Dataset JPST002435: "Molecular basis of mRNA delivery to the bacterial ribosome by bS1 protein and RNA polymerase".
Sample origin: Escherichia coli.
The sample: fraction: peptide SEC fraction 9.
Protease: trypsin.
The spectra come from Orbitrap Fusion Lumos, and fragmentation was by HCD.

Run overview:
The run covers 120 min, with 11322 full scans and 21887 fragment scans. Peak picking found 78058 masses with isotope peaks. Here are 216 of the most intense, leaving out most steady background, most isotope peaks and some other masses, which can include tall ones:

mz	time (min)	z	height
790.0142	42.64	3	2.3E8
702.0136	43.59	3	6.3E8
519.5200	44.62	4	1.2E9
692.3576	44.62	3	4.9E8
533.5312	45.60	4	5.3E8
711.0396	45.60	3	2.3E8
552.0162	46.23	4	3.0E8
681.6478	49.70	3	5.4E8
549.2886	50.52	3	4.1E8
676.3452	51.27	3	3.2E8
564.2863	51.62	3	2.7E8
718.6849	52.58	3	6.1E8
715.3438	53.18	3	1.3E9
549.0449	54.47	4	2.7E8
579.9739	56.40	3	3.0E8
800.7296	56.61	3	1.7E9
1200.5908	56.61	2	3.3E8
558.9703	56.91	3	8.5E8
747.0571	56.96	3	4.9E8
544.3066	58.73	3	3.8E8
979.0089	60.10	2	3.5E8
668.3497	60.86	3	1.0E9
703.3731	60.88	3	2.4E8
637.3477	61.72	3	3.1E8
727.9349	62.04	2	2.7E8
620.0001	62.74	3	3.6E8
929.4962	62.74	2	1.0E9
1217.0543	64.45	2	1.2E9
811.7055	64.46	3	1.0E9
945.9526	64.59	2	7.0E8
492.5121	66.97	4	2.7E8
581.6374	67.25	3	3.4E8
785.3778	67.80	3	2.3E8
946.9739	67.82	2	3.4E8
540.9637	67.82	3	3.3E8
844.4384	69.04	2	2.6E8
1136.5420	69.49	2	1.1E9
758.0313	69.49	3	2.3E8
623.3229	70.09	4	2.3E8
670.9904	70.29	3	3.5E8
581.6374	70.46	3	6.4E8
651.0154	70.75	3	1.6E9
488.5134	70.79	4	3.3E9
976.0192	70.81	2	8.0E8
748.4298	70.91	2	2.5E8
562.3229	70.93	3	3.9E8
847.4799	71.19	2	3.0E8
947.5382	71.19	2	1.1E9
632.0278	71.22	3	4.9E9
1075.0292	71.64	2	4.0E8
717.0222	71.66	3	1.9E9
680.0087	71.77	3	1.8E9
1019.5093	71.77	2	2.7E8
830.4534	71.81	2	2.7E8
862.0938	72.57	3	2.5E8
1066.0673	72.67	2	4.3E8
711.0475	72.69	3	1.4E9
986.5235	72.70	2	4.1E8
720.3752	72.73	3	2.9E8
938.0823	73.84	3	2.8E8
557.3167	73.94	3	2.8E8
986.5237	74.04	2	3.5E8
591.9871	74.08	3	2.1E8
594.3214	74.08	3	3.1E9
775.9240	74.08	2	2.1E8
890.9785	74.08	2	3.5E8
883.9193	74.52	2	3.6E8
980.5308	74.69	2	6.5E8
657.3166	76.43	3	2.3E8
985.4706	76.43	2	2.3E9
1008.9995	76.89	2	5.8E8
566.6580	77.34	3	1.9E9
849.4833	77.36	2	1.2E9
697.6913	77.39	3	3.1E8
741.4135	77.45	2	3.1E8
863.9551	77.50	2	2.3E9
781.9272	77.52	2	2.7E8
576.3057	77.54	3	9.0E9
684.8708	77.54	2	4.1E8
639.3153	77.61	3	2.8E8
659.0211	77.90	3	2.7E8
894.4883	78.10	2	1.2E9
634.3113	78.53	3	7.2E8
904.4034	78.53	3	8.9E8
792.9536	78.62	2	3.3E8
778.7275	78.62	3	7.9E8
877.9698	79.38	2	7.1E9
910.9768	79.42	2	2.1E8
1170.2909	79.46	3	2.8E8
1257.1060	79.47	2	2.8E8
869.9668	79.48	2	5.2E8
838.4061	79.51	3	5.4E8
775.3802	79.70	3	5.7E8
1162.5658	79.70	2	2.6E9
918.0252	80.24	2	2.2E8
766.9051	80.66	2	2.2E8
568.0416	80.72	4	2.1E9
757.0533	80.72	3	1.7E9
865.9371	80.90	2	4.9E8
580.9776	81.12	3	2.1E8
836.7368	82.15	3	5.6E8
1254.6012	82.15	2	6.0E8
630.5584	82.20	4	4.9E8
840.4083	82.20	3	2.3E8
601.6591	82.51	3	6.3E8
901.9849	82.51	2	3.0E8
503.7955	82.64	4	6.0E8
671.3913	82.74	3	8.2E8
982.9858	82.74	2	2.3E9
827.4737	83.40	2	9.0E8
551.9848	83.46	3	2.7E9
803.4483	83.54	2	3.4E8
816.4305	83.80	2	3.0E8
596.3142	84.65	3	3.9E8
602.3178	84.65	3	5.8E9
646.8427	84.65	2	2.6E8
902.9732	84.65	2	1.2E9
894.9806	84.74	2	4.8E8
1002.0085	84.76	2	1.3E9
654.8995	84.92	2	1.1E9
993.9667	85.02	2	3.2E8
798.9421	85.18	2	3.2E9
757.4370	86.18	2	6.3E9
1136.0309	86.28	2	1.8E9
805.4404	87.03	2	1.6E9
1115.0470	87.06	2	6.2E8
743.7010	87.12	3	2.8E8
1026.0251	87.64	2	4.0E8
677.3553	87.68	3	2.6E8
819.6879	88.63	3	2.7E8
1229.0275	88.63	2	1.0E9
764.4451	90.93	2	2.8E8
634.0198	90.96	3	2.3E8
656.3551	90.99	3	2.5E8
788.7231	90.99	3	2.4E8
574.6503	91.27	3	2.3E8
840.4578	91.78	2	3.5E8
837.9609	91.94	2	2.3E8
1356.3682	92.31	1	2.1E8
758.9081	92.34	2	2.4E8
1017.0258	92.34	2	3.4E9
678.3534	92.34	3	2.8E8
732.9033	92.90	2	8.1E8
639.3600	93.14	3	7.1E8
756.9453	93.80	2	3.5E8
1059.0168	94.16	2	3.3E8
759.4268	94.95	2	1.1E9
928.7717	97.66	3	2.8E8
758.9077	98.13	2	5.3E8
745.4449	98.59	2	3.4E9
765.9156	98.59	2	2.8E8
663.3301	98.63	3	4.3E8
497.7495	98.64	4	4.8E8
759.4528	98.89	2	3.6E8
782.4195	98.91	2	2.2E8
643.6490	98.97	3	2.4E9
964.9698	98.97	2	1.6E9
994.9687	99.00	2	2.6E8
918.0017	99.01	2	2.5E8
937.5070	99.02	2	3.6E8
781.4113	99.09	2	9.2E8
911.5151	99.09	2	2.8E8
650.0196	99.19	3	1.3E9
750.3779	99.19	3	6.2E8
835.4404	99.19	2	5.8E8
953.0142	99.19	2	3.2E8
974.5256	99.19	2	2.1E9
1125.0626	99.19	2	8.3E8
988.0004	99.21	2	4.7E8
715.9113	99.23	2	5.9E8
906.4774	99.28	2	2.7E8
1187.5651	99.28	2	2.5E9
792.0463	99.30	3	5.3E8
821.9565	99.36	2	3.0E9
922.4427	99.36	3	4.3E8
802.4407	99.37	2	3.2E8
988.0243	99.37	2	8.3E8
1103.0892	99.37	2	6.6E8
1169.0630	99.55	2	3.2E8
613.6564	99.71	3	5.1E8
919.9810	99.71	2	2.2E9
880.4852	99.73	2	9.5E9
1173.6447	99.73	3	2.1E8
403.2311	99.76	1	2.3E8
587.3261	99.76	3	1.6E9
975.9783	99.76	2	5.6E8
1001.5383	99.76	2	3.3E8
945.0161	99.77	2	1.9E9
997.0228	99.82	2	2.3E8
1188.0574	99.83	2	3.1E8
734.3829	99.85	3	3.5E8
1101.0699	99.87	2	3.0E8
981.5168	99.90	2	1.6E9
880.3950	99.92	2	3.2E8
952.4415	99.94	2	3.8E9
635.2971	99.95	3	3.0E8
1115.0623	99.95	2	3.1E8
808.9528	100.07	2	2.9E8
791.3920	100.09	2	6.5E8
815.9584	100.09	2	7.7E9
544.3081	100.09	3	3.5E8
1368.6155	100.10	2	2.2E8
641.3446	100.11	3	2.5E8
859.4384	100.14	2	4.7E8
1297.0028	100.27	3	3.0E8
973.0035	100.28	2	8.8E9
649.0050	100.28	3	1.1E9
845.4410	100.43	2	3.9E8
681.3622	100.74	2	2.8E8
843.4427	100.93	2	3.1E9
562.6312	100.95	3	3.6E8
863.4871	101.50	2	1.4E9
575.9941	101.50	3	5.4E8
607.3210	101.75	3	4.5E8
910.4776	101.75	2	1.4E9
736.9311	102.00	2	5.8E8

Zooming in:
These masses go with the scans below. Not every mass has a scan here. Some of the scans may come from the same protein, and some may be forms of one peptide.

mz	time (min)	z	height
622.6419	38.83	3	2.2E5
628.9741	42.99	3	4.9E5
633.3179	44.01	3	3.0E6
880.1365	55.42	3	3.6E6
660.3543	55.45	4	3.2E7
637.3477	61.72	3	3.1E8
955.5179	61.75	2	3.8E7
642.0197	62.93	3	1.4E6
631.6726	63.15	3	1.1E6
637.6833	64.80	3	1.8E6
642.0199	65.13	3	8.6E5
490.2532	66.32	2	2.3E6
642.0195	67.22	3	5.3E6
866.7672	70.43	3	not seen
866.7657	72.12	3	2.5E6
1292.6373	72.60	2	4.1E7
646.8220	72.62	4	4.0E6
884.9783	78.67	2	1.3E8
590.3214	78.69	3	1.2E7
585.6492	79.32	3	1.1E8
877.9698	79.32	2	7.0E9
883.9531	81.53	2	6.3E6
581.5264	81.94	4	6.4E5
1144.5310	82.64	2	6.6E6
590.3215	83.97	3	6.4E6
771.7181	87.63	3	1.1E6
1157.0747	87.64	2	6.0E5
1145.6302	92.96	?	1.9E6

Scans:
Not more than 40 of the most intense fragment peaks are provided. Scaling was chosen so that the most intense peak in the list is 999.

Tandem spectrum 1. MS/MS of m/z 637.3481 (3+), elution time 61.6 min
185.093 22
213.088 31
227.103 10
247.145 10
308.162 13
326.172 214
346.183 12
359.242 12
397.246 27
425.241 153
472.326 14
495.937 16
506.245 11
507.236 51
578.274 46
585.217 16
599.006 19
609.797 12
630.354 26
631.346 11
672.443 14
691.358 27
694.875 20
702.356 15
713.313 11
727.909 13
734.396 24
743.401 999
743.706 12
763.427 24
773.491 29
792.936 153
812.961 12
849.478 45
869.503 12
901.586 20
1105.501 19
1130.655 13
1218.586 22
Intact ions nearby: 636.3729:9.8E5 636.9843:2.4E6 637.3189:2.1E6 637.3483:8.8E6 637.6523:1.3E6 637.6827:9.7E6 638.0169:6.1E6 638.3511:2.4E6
Rank 1: DPLVPEENDKTTVIALR
Certainty: 99%
Close rivals: none found
Labelled peaks:
185.093 22 a2+
213.088 31 b2+
227.103 10 PE internal
247.145 10 ?
308.162 13 b3-H2O+
326.172 214 b3+
346.183 12 ?
359.242 12 y3+
397.246 27 a4+
425.241 153 b4+
472.326 14 y4+
495.937 16 ?
506.245 11 ?
507.236 51 ?
578.274 46 ?
585.217 16 PEEND internal
599.006 19 y16+++
609.797 12 ?
630.354 26 y11++
631.346 11 precursor-H2O+++
672.443 14 y6+
691.358 27 ?
694.875 20 y12++
702.356 15 ?
713.313 11 PEENDK internal
727.909 13 ?
734.396 24 y13-H2O++
743.401 999 y13++
743.706 12 ?
763.427 24 ?
773.491 29 y7+
792.936 153 y14++
812.961 12 ?
849.478 45 y15++
869.503 12 ?
901.586 20 y8+
1105.501 19 ?
1130.655 13 y10+
1218.586 22 ?
Likely also present: VFMQPASEGTGIIAGGAM(ox)R [z=3] - 247.145 b2+ | 506.245 b4+ | 507.236 y5+ | 578.274 y6+ | 691.358 y7+ | 1105.501 b11+ | 1218.586 b12+

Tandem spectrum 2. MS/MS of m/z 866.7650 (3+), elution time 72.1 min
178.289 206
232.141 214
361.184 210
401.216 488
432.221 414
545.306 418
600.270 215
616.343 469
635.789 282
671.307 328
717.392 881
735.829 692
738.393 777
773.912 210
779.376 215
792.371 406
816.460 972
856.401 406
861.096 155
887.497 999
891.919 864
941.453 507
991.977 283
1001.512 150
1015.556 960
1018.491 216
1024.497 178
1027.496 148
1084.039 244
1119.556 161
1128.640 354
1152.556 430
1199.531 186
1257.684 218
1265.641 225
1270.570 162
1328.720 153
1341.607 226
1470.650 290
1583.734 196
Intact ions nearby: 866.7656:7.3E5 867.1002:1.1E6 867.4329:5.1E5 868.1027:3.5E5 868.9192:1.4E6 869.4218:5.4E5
Rank 1: ERQE(me)QQEQEAAELQAVTAIAEGR
Certainty: 20%
Close rivals: E(me)RQEQQEQEAAELQAVTAIAEGR [20%]; ERQEQQE(me)QEAAELQAVTAIAEGR [15%]; ERQEQQEQE(me)AAELQAVTAIAEGR [15%]
The peaks do not settle the modification site.
Labelled peaks (best match):
178.289 206 ?
232.141 214 y2+
361.184 210 y3+
401.216 488 ?
432.221 414 y4+
545.306 418 y5+
600.270 215 b9++
616.343 469 y6+
635.789 282 b10++
671.307 328 b11++
717.392 881 y7+
735.829 692 b12++
738.393 777 ?
773.912 210 ?
779.376 215 ?
792.371 406 b13++
816.460 972 y8+
856.401 406 b14++
861.096 155 precursor-NH3+++
887.497 999 y9+
891.919 864 b15++
941.453 507 b16++
991.977 283 b17++
1001.512 150 ?
1015.556 960 y10+
1018.491 216 b18-H2O++
1024.497 178 ?
1027.496 148 b18++
1084.039 244 b19++
1119.556 161 b20++
1128.640 354 y11+
1152.556 430 ?
1199.531 186 b9+
1257.684 218 y12+
1265.641 225 ?
1270.570 162 b10+
1328.720 153 y13+
1341.607 226 b11+
1470.650 290 b12+
1583.734 196 b13+

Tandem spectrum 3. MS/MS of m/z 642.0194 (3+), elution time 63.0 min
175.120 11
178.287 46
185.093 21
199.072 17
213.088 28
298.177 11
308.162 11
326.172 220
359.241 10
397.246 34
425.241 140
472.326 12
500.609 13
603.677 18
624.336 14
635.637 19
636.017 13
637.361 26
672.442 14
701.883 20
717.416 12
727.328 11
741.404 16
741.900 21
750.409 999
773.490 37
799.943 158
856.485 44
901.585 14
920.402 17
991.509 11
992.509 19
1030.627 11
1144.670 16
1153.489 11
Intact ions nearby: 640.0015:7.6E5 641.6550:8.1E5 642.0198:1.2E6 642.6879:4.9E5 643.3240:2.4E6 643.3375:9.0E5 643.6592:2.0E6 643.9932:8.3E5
Rank 1: no peptide assigned

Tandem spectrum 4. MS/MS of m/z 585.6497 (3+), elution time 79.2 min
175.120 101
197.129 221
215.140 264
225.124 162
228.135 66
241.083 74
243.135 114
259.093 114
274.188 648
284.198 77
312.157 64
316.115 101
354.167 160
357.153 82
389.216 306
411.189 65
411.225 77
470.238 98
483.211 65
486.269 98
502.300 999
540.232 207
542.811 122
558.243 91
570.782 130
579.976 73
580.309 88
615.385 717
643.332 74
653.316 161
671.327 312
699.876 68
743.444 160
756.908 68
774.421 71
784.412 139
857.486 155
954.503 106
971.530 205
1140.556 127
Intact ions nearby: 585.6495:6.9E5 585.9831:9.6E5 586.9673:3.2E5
Rank 1: EIEEGLINNQILDVR
Certainty: 99%
Close rivals: none found
Labelled peaks:
175.120 101 y1+
197.129 221 ?
215.140 264 a2+
225.124 162 b2-H2O+
228.135 66 IN internal
241.083 74 EE-H2O internal
243.135 114 b2+
259.093 114 EE internal
274.188 648 y2+
284.198 77 GLI internal
312.157 64 ?
316.115 101 EEG internal
354.167 160 b3-H2O+
357.153 82 NNQ internal
389.216 306 y3+
411.189 65 ?
411.225 77 ?
470.238 98 INNQ internal
483.211 65 b4-H2O+
486.269 98 y8++
502.300 999 y4+
540.232 207 b5-H2O+
542.811 122 y9++
558.243 91 b5+
570.782 130 ?
579.976 73 precursor-NH3+++
580.309 88 precursor-NH3+++ isotope
615.385 717 y5+
643.332 74 a6+
653.316 161 b6-H2O+
671.327 312 b6+
699.876 68 ?
743.444 160 y6+
756.908 68 y13++
774.421 71 ?
784.412 139 b7+
857.486 155 y7+
954.503 106 y8-NH3+
971.530 205 y8+
1140.556 127 b10+

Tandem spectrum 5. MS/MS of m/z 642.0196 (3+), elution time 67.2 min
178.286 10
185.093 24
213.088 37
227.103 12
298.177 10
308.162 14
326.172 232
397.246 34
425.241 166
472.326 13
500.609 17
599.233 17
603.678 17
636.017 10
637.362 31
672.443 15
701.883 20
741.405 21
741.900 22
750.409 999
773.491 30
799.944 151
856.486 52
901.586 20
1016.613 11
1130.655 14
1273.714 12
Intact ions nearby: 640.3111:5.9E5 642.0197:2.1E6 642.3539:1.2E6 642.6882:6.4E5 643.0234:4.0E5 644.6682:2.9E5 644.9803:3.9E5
Relative to scan 1, this peptide measures about 14.01 Da heavier. The peaks in common include scan 1's b2+, b3+, b4+, y4+, y6+, y7+, y8+ and y10+. Moved by the same mass, divided by the ion's charge: scan 1's y11++ to 637.362, y12++ to 701.883, y13++ to 750.409, y14++ to 799.944, y15++ to 856.486.
Rank 1: DPLVPEE(me)NDKTTVIALR
Certainty: 90%
Close rivals: none found
Labelled peaks:
178.286 10 ?
185.093 24 a2+
213.088 37 b2+
227.103 12 PE internal
298.177 10 a3+
308.162 14 b3-H2O+
326.172 232 b3+
397.246 34 a4+
425.241 166 b4+
472.326 13 y4+
500.609 17 ?
599.233 17 PEE(me)ND internal
603.678 17 y16+++
636.017 10 precursor-H2O+++
637.362 31 y11++
672.443 15 y6+
701.883 20 y12++
741.405 21 y13-H2O++
741.900 22 y13-NH3++
750.409 999 y13++
773.491 30 y7+
799.944 151 y14++
856.486 52 y15++
901.586 20 y8+
1016.613 11 y9+
1130.655 14 y10+
1273.714 12 y11+

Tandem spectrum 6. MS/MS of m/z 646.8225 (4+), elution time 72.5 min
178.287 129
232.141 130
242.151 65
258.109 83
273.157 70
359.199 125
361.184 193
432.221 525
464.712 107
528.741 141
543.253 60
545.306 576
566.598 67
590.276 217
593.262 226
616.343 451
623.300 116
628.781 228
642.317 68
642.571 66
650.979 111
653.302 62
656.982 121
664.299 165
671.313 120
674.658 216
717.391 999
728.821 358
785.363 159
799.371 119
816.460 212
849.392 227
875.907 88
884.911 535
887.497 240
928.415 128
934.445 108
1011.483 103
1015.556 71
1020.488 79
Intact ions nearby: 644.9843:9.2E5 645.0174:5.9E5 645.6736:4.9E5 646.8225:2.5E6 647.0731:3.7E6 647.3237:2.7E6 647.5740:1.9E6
Rank 1: ERQEQQEQEAAELQAVTAIAEGR
Certainty: 99%
Close rivals: none found
Labelled peaks:
178.287 129 ?
232.141 130 y2+
242.151 65 LQ internal
258.109 83 QE internal
273.157 70 y5++
359.199 125 y7++
361.184 193 y3+
432.221 525 y4+
464.712 107 b7++
528.741 141 b8++
543.253 60 b4+
545.306 576 y5+
566.598 67 ?
590.276 217 ?
593.262 226 b9++
616.343 451 y6+
623.300 116 ?
628.781 228 b10++
642.317 68 precursor-H2O++++
642.571 66 precursor-NH3++++
650.979 111 ?
653.302 62 b5-H2O+
656.982 121 ?
664.299 165 b11++
671.313 120 b5+
674.658 216 ?
717.391 999 y7+
728.821 358 b12++
785.363 159 b13++
799.371 119 b6+
816.460 212 y8+
849.392 227 b14++
875.907 88 b15-H2O++
884.911 535 b15++
887.497 240 y9+
928.415 128 b7+
934.445 108 b16++
1011.483 103 b18-H2O++
1015.556 71 y10+
1020.488 79 b18++

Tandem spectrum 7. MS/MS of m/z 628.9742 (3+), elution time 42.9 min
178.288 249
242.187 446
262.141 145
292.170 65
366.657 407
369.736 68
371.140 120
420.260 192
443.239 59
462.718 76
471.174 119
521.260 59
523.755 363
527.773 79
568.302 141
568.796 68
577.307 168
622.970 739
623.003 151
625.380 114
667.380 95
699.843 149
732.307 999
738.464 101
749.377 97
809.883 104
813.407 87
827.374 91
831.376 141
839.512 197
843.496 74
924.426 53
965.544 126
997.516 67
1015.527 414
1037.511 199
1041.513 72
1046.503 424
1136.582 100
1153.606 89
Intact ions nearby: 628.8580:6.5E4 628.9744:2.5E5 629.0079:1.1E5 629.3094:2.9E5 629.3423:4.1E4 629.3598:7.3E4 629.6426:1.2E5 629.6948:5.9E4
Rank 1: QMQVGGKDPLVPEEN(deam)DK
Certainty: 90%
Close rivals: none found
Labelled peaks:
178.288 249 ?
242.187 446 ?
262.141 145 y2+
292.170 65 ?
366.657 407 y6++
369.736 68 ?
371.140 120 b3-NH3+
420.260 192 ?
443.239 59 ?
462.718 76 b9-NH3++
471.174 119 PEEN(deam) internal
521.260 59 y9++
523.755 363 ?
527.773 79 b10++
568.302 141 b11-H2O++
568.796 68 b11-NH3++
577.307 168 b11++
622.970 739 precursor-H2O+++
623.003 151 ?
625.380 114 ?
667.380 95 ?
699.843 149 y13++
732.307 999 y6+
738.464 101 ?
749.377 97 y14++
809.883 104 ?
813.407 87 y15++
827.374 91 b8-NH3+
831.376 141 y7+
839.512 197 ?
843.496 74 ?
924.426 53 b9-NH3+
965.544 126 ?
997.516 67 ?
1015.527 414 ?
1037.511 199 b10-NH3+
1041.513 72 y9+
1046.503 424 ?
1136.582 100 b11-NH3+
1153.606 89 b11+

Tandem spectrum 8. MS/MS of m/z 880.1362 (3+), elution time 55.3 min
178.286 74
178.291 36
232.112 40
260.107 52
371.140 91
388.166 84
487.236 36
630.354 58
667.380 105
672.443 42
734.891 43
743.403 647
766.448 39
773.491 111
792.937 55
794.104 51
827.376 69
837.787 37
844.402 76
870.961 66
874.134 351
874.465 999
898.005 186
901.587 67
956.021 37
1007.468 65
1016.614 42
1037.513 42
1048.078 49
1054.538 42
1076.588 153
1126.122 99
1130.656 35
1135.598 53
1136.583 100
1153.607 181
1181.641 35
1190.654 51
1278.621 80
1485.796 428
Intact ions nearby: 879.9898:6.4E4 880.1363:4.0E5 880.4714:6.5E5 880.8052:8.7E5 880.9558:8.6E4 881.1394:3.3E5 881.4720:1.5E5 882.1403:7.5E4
Compared with scan 1, the neutral mass is about 728.36 Da heavier. Shared peaks include that scan's y6+, y7+, y8+, y10+, y11++, y13++ and y14++. Shifted by that mass: scan 1's b3+ to 1054.538 (b10+ here), b4+ to 1153.607 (b11+ here).
Rank 1: QMQVGGKDPLVPEENDKTTVIALR
Certainty: 99%
Close rivals: none found
Labelled peaks:
178.286 74 ?
178.291 36 ?
232.112 40 a2+
260.107 52 b2+
371.140 91 b3-NH3+
388.166 84 b3+
487.236 36 b4+
630.354 58 y11++
667.380 105 ?
672.443 42 y6+
734.891 43 y13-NH3++
743.403 647 y13++
766.448 39 ?
773.491 111 y7+
792.937 55 y14++
794.104 51 ?
827.376 69 b8-NH3+
837.787 37 ?
844.402 76 b8+
870.961 66 ?
874.134 351 precursor-H2O+++
874.465 999 precursor-NH3+++
898.005 186 y16++
901.587 67 y8+
956.021 37 ?
1007.468 65 ?
1016.614 42 y9+
1037.513 42 b10-NH3+
1048.078 49 y19++
1054.538 42 b10+
1076.588 153 y20++
1126.122 99 y21++
1130.656 35 y10+
1135.598 53 b11-H2O+
1136.583 100 b11-NH3+
1153.607 181 b11+
1181.641 35 y22-NH3++
1190.654 51 ?
1278.621 80 ?
1485.796 428 y13+

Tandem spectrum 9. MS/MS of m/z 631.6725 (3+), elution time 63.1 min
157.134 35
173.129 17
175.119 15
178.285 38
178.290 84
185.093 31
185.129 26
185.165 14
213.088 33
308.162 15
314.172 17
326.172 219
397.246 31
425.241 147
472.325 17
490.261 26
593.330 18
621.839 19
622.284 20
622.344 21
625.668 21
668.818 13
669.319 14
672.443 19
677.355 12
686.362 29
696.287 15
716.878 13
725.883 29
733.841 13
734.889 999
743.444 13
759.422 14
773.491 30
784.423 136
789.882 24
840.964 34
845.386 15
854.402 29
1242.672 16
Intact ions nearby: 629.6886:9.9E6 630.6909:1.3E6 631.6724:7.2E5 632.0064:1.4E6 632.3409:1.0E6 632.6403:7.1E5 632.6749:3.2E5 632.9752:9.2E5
Against scan 1, the neutral mass is about 17.03 Da lighter. Shared peaks include scan 1's b2+, b3+, b4+, y4+, y6+ and y7+. Shifted by that mass, divided by the ion's charge: that scan's y11++ to 621.839, y12++ to 686.362, y13++ to 734.889, y14++ to 784.423, y15++ to 840.964.
Rank 1: DPLVPEEN(-nh3)DKTTVIALR
Certainty: 70%
Close rivals: none found
Labelled peaks:
157.134 35 IA-CO internal
173.129 17 ?
175.119 15 y1+
178.285 38 ?
178.290 84 ?
185.093 31 a2+
185.129 26 IA internal
185.165 14 ?
213.088 33 b2+
308.162 15 b3-H2O+
314.172 17 ?
326.172 219 b3+
397.246 31 a4+
425.241 147 b4+
472.325 17 y4+
490.261 26 ?
593.330 18 y16+++
621.839 19 y11++
622.284 20 ?
622.344 21 y11++ isotope
625.668 21 precursor-H2O+++
668.818 13 ?
669.319 14 ?
672.443 19 y6+
677.355 12 y12-H2O++
686.362 29 y12++
696.287 15 PEEN(-nh3)DK internal
716.878 13 ?
725.883 29 y13-H2O++
733.841 13 ?
734.889 999 y13++
743.444 13 ?
759.422 14 ?
773.491 30 y7+
784.423 136 y14++
789.882 24 ?
840.964 34 y15++
845.386 15 ?
854.402 29 ?
1242.672 16 y11+

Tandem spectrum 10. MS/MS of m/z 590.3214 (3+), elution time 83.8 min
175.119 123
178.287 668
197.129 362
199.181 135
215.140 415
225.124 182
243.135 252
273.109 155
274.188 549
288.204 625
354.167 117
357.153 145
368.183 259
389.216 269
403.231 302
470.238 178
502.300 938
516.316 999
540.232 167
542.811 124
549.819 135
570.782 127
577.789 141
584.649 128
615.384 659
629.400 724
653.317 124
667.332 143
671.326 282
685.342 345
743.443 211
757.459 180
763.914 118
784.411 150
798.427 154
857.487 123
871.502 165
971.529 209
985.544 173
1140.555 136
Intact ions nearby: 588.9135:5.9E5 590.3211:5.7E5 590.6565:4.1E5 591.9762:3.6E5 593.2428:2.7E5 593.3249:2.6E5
Relative to scan 4, this peptide measures about 14.02 Da heavier. Shared peaks include that scan's b2+, b6+, b7+, b10+, y1+ and y2+. Moved by the same mass: that scan's y3+ to 403.231, y4+ to 516.316, y5+ to 629.400, y6+ to 757.459, y7+ to 871.502.
Rank 1: EIEEGLINNQILD(me)VR
Certainty: 80%
Close rivals: none found
Labelled peaks:
175.119 123 y1+
178.287 668 ?
197.129 362 ?
199.181 135 ?
215.140 415 a2+
225.124 182 b2-H2O+
243.135 252 b2+
273.109 155 ?
274.188 549 y2+
288.204 625 ?
354.167 117 b3-H2O+
357.153 145 NNQ internal
368.183 259 ?
389.216 269 ?
403.231 302 y3+
470.238 178 INNQ internal
502.300 938 ?
516.316 999 y4+
540.232 167 b5-H2O+
542.811 124 ?
549.819 135 y9++
570.782 127 ?
577.789 141 ?
584.649 128 precursor-NH3+++
615.384 659 ?
629.400 724 y5+
653.317 124 b6-H2O+
667.332 143 ?
671.326 282 b6+
685.342 345 ?
743.443 211 ?
757.459 180 y6+
763.914 118 y13++
784.411 150 b7+
798.427 154 ?
857.487 123 ?
871.502 165 y7+
971.529 209 ?
985.544 173 y8+
1140.555 136 b10+

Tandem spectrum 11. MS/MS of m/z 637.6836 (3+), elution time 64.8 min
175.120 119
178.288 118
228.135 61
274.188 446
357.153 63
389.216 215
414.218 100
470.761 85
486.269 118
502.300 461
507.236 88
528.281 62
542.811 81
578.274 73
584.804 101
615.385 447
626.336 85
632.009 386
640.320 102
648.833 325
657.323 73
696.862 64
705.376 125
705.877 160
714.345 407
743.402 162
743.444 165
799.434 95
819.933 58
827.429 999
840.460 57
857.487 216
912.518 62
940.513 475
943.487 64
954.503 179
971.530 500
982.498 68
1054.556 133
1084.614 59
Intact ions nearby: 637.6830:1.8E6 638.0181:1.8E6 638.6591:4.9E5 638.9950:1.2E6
Against scan 4, the neutral mass is about 156.10 Da heavier. Shared peaks include scan 4's y3+, y4+, y5+, y6+, y7+, y8+, y8++ and y9++. Shifted by that mass: that scan's b5+ to 714.345 (b6+ here), b6+ to 827.429 (b7+ here), b7+ to 940.513 (b8+ here).
Rank 1: REIEEGLINNQILDVR
Certainty: 99%
Close rivals: none found
Labelled peaks:
175.120 119 y1+
178.288 118 ?
228.135 61 IN internal
274.188 446 y2+
357.153 63 NNQ internal
389.216 215 y3+
414.218 100 b7++
470.761 85 b8++
486.269 118 y8++
502.300 461 y4+
507.236 88 ?
528.281 62 b4+
542.811 81 y9++
578.274 73 ?
584.804 101 b10++
615.385 447 y5+
626.336 85 ?
632.009 386 precursor-NH3+++
640.320 102 b11-NH3++
648.833 325 b11++
657.323 73 b5+
696.862 64 b12-NH3++
705.376 125 b12++
705.877 160 b12++ isotope
714.345 407 b6+
743.402 162 ?
743.444 165 y6+
799.434 95 a7+
819.933 58 ?
827.429 999 b7+
840.460 57 y7-NH3+
857.487 216 y7+
912.518 62 a8+
940.513 475 b8+
943.487 64 ?
954.503 179 y8-NH3+
971.530 500 y8+
982.498 68 ?
1054.556 133 b9+
1084.614 59 y9+

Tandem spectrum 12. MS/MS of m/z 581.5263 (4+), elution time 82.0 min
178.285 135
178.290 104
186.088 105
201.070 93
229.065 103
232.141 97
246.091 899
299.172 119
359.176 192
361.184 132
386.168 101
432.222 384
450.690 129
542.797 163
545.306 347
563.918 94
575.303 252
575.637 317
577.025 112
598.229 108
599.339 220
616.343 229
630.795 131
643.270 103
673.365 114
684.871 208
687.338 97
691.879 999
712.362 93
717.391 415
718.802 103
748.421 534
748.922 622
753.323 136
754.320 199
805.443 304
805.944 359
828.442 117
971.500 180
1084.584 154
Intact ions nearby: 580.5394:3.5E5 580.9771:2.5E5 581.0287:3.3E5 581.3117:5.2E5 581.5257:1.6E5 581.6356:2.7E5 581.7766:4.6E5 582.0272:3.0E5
Rank 1: QEQQEQEAAELQAVTAIAEGR and an aluminium ion in place of three protons (+23.958 Da), position not fixed by the fragments
Certainty: 40%
Close rivals: none found
Labelled peaks:
178.285 135 ?
178.290 104 ?
186.088 105 ?
201.070 93 ?
229.065 103 ?
232.141 97 y2+
246.091 899 ?
299.172 119 QAV internal
359.176 192 ?
361.184 132 y3+
386.168 101 b3+
432.222 384 y4+
450.690 129 ?
542.797 163 ?
545.306 347 y5+
563.918 94 ?
575.303 252 ?
575.637 317 ?
577.025 112 precursor-H2O++++
598.229 108 ?
599.339 220 ?
616.343 229 y6+
630.795 131 ?
643.270 103 b5+
673.365 114 ?
684.871 208 ?
687.338 97 ?
691.879 999 ?
712.362 93 y14++
717.391 415 y7+
718.802 103 ?
748.421 534 ?
748.922 622 ?
753.323 136 b6-H2O+
754.320 199 ?
805.443 304 ?
805.944 359 ?
828.442 117 ?
971.500 180 ?
1084.584 154 ?

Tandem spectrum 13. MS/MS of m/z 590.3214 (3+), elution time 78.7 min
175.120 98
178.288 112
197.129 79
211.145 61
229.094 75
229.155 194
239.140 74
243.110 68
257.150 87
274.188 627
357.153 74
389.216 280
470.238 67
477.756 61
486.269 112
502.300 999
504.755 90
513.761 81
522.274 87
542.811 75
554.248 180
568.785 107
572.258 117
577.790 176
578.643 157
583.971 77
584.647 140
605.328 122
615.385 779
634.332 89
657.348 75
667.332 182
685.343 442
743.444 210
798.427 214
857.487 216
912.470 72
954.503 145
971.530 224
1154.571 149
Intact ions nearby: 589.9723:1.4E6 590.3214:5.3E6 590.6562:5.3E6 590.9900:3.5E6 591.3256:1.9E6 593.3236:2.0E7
Against scan 4, this peptide measures about 14.02 Da heavier. Recurring here: scan 4's y3+, y4+, y5+, y6+, y7+, y8+, y8++ and y9++. Shifted by that mass: scan 4's b2+ to 257.150, b5+ to 572.258, b6+ to 685.343, b7+ to 798.427, b10+ to 1154.571.
Rank 1: E(me)IEEGLINNQILDVR
Certainty: 85%
Close rivals: none found
Labelled peaks:
175.120 98 y1+
178.288 112 ?
197.129 79 ?
211.145 61 ?
229.094 75 NN internal
229.155 194 a2+
239.140 74 b2-H2O+
243.110 68 NQ internal
257.150 87 b2+
274.188 627 y2+
357.153 74 NNQ internal
389.216 280 y3+
470.238 67 INNQ internal
477.756 61 y8-NH3++
486.269 112 y8++
502.300 999 y4+
504.755 90 ?
513.761 81 ?
522.274 87 ?
542.811 75 y9++
554.248 180 b5-H2O+
568.785 107 ?
572.258 117 b5+
577.790 176 ?
578.643 157 ?
583.971 77 ?
584.647 140 precursor-NH3+++
605.328 122 ?
615.385 779 y5+
634.332 89 ?
657.348 75 a6+
667.332 182 b6-H2O+
685.343 442 b6+
743.444 210 y6+
798.427 214 b7+
857.487 216 y7+
912.470 72 b8+
954.503 145 y8-NH3+
971.530 224 y8+
1154.571 149 b10+

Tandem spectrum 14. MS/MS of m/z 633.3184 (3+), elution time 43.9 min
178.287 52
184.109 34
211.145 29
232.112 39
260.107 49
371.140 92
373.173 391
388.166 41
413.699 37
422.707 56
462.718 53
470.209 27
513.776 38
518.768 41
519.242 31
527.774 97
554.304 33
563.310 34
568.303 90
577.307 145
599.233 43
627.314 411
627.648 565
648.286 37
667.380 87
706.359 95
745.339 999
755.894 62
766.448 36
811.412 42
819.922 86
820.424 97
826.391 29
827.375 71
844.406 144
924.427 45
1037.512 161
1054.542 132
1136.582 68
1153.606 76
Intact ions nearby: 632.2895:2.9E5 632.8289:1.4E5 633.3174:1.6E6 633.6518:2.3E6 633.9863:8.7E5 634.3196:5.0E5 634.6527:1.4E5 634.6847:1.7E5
Compared with scan 7, the neutral mass is about 13.03 Da heavier. Shared peaks include that scan's b10++, b11+ and b11++. Shifted by that mass, divided by the ion's charge: that scan's y6+ to 745.339, y6++ to 373.173, y13++ to 706.359, y14++ to 755.894, y15++ to 819.922.
Rank 1: QMQVGGKDPLVPEE(me)NDK
Certainty: 60%
Close rivals: QMQVGGKDPLVPEEND(me)K [25%]
The peaks do not settle the modification site.
Labelled peaks (best match):
178.287 52 ?
184.109 34 ?
211.145 29 PL internal
232.112 39 a2+
260.107 49 b2+
371.140 92 b3-NH3+
373.173 391 y6++
388.166 41 b3+
413.699 37 b8-H2O++
422.707 56 b8++
462.718 53 b9-NH3++
470.209 27 b4-NH3+
513.776 38 ?
518.768 41 b10-H2O++
519.242 31 y4+
527.774 97 b10++
554.304 33 ?
563.310 34 ?
568.303 90 b11-H2O++
577.307 145 b11++
599.233 43 PEE(me)ND internal
627.314 411 precursor-H2O+++
627.648 565 precursor-NH3+++
648.286 37 y5+
667.380 87 ?
706.359 95 y13++
745.339 999 y6+
755.894 62 y14++
766.448 36 ?
811.412 42 y15-NH3++
819.922 86 y15++
820.424 97 y15++ isotope
826.391 29 b8-H2O+
827.375 71 b8-NH3+
844.406 144 b8+
924.427 45 b9-NH3+
1037.512 161 b10-NH3+
1054.542 132 b10+
1136.582 68 b11-NH3+
1153.606 76 b11+

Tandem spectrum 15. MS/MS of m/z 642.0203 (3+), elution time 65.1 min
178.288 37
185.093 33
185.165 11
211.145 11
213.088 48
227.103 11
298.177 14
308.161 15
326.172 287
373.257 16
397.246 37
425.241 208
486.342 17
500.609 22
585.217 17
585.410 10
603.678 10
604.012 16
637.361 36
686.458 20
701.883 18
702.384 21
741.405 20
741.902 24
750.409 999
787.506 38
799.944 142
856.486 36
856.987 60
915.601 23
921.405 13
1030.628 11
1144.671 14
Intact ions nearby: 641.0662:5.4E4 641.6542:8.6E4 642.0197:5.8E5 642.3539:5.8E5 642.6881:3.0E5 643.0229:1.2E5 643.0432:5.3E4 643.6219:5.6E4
The same precursor as scan 5, but 2 min earlier. A modification may sit on another residue here, which would move the fragments between the two sites. The peaks in common include scan 5's b3+, b4+, y11++, y12++, y13++, y14++, y15++ and y16+++.
Rank 1: DPLVPEENDKTTVIALR(me)
Certainty: 85%
Close rivals: none found
Labelled peaks:
178.288 37 ?
185.093 33 a2+
185.165 11 ?
211.145 11 PL internal
213.088 48 b2+
227.103 11 PE internal
298.177 14 a3+
308.161 15 b3-H2O+
326.172 287 b3+
373.257 16 y3+
397.246 37 a4+
425.241 208 b4+
486.342 17 y4+
500.609 22 ?
585.217 17 PEEND internal
585.410 10 y5+
603.678 10 y16+++
604.012 16 y16+++ isotope
637.361 36 y11++
686.458 20 y6+
701.883 18 y12++
702.384 21 y12++ isotope
741.405 20 y13-H2O++
741.902 24 y13-NH3++
750.409 999 y13++
787.506 38 y7+
799.944 142 y14++
856.486 36 y15++
856.987 60 y15++ isotope
915.601 23 y8+
921.405 13 ?
1030.628 11 y9+
1144.671 14 y10+

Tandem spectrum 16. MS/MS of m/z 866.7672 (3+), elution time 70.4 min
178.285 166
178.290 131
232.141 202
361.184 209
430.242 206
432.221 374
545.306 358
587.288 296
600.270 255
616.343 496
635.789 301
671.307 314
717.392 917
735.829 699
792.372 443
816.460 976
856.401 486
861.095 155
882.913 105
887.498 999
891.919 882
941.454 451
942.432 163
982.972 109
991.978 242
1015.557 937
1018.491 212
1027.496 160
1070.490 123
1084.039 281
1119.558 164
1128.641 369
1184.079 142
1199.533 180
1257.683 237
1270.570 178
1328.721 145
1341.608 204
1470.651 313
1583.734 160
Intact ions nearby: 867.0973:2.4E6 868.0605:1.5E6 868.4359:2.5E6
Rank 1: E(me)RQEQQEQEAAELQAVTAIAEGR
Certainty: 25%
Close rivals: ERQE(me)QQEQEAAELQAVTAIAEGR [25%]; ERQEQQE(me)QEAAELQAVTAIAEGR [20%]; ER(me)QEQQEQEAAELQAVTAIAEGR [15%]
The peaks do not settle the modification site.
Labelled peaks (best match):
178.285 166 ?
178.290 131 ?
232.141 202 y2+
361.184 209 y3+
430.242 206 ?
432.221 374 y4+
545.306 358 y5+
587.288 296 ?
600.270 255 b9++
616.343 496 y6+
635.789 301 b10++
671.307 314 b11++
717.392 917 y7+
735.829 699 b12++
792.372 443 b13++
816.460 976 y8+
856.401 486 b14++
861.095 155 precursor-NH3+++
882.913 105 b15-H2O++
887.498 999 y9+
891.919 882 b15++
941.454 451 b16++
942.432 163 b7+
982.972 109 b17-H2O++
991.978 242 b17++
1015.557 937 y10+
1018.491 212 b18-H2O++
1027.496 160 b18++
1070.490 123 b8+
1084.039 281 b19++
1119.558 164 b20++
1128.641 369 y11+
1184.079 142 b21++
1199.533 180 b9+
1257.683 237 y12+
1270.570 178 b10+
1328.721 145 y13+
1341.608 204 b11+
1470.651 313 b12+
1583.734 160 b13+

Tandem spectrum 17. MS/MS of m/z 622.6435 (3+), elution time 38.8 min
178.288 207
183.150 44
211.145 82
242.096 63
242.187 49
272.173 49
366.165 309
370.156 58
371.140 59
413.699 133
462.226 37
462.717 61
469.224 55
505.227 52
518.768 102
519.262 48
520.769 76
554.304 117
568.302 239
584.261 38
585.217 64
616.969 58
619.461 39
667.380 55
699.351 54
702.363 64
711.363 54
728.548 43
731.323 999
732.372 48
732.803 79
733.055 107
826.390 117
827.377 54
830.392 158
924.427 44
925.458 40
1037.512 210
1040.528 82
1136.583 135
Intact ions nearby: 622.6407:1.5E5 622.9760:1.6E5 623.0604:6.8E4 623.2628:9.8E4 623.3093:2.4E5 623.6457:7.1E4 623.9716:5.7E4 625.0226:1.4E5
Rank 1: QMQVGGKD(-h2o)PLVPEENDK
Certainty: 25%
Close rivals: none found
Labelled peaks:
178.288 207 ?
183.150 44 PL-CO internal
211.145 82 PL internal
242.096 63 b2-H2O+
242.187 49 ?
272.173 49 ?
366.165 309 y6++
370.156 58 b3-H2O+
371.140 59 b3-NH3+
413.699 133 b8++
462.226 37 b9++
462.717 61 ?
469.224 55 b4-H2O+
505.227 52 y4+
518.768 102 b10++
519.262 48 ?
520.769 76 y9++
554.304 117 ?
568.302 239 b11++
584.261 38 ?
585.217 64 PEEND internal
616.969 58 precursor-NH3+++
619.461 39 ?
667.380 55 ?
699.351 54 ?
702.363 64 ?
711.363 54 b7-H2O+
728.548 43 ?
731.323 999 y6+
732.372 48 ?
732.803 79 ?
733.055 107 ?
826.390 117 b8+
827.377 54 ?
830.392 158 y7+
924.427 44 ?
925.458 40 y8-H2O+
1037.512 210 ?
1040.528 82 y9+
1136.583 135 ?

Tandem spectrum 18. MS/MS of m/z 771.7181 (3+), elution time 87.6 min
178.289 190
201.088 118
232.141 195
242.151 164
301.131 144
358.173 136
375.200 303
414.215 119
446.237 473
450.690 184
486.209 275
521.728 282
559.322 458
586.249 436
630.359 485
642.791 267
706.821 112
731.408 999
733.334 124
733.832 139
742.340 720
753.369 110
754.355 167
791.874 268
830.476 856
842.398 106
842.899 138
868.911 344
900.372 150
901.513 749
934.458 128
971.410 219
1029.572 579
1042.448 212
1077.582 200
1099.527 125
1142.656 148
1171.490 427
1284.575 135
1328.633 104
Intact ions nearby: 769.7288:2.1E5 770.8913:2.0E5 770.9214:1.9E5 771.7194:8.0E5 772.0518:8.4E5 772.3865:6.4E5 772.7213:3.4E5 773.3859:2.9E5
Rank 1: QEQQEQEAAELQAVTAIAE(me)GR
Certainty: 90%
Close rivals: none found
Labelled peaks:
178.289 190 ?
201.088 118 EA internal
232.141 195 y2+
242.151 164 LQ internal
301.131 144 ?
358.173 136 a3+
375.200 303 y3+
414.215 119 ?
446.237 473 y4+
450.690 184 ?
486.209 275 ?
521.728 282 ?
559.322 458 y5+
586.249 436 ?
630.359 485 y6+
642.791 267 ?
706.821 112 ?
731.408 999 y7+
733.334 124 ?
733.832 139 ?
742.340 720 ?
753.369 110 ?
754.355 167 ?
791.874 268 ?
830.476 856 y8+
842.398 106 ?
842.899 138 ?
868.911 344 ?
900.372 150 b7+
901.513 749 y9+
934.458 128 ?
971.410 219 b8+
1029.572 579 y10+
1042.448 212 b9+
1077.582 200 ?
1099.527 125 ?
1142.656 148 y11+
1171.490 427 b10+
1284.575 135 b11+
1328.633 104 ?

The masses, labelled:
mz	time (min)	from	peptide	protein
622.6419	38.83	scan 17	QMQVGGKD(-h2o)PLVPEENDK (only a guess)	rpoZ, if the peptide is right
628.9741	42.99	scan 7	QMQVGGKDPLVPEEN(deam)DK	rpoZ
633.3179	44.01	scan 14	QMQVGGKDPLVPEE(me)NDK (site uncertain)	rpoZ
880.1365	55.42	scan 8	QMQVGGKDPLVPEENDKTTVIALR	rpoZ
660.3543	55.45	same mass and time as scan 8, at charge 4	QMQVGGKDPLVPEENDKTTVIALR	rpoZ
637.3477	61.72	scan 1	DPLVPEENDKTTVIALR	rpoZ
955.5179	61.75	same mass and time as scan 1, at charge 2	DPLVPEENDKTTVIALR	rpoZ
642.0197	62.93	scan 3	not assigned	-
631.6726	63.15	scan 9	DPLVPEEN(-nh3)DKTTVIALR (uncertain)	rpoZ, if the peptide is right
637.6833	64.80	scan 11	REIEEGLINNQILDVR	rpoZ
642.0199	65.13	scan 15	DPLVPEENDKTTVIALR(me)	rpoZ
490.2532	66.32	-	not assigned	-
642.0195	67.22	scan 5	DPLVPEE(me)NDKTTVIALR	rpoZ
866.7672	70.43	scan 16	E(me)RQEQQEQEAAELQAVTAIAEGR (site uncertain)	rpoZ
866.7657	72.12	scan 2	ERQE(me)QQEQEAAELQAVTAIAEGR (only a guess)	rpoZ, if the peptide is right
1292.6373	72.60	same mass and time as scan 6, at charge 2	ERQEQQEQEAAELQAVTAIAEGR	rpoZ
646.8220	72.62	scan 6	ERQEQQEQEAAELQAVTAIAEGR	rpoZ
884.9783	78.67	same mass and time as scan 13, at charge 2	E(me)IEEGLINNQILDVR	rpoZ
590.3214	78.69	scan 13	E(me)IEEGLINNQILDVR	rpoZ
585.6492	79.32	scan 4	EIEEGLINNQILDVR	rpoZ
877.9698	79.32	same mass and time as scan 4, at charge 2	EIEEGLINNQILDVR	rpoZ
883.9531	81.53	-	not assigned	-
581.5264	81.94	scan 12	QEQQEQEAAELQAVTAIAEGR with an aluminium ion in place of three protons (+23.958 Da); the site is not settled (only a guess)	rpoZ, if the peptide is right
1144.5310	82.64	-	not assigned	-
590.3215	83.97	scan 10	EIEEGLINNQILD(me)VR (uncertain)	rpoZ, if the peptide is right
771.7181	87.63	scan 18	QEQQEQEAAELQAVTAIAE(me)GR	rpoZ
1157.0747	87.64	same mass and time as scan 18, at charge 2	QEQQEQEAAELQAVTAIAE(me)GR	rpoZ
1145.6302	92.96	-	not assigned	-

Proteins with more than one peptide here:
- Scans 1, 4, 5, 6, 7, 8, 11, 13, 14, 15, 16 and 18: 7 peptides of DNA-directed RNA polymerase subunit omega (rpoZ, P0A802). These scans cover residues 29-90 of its 91 residues. Scans 2, 9, 10, 12 and 17 may belong here too.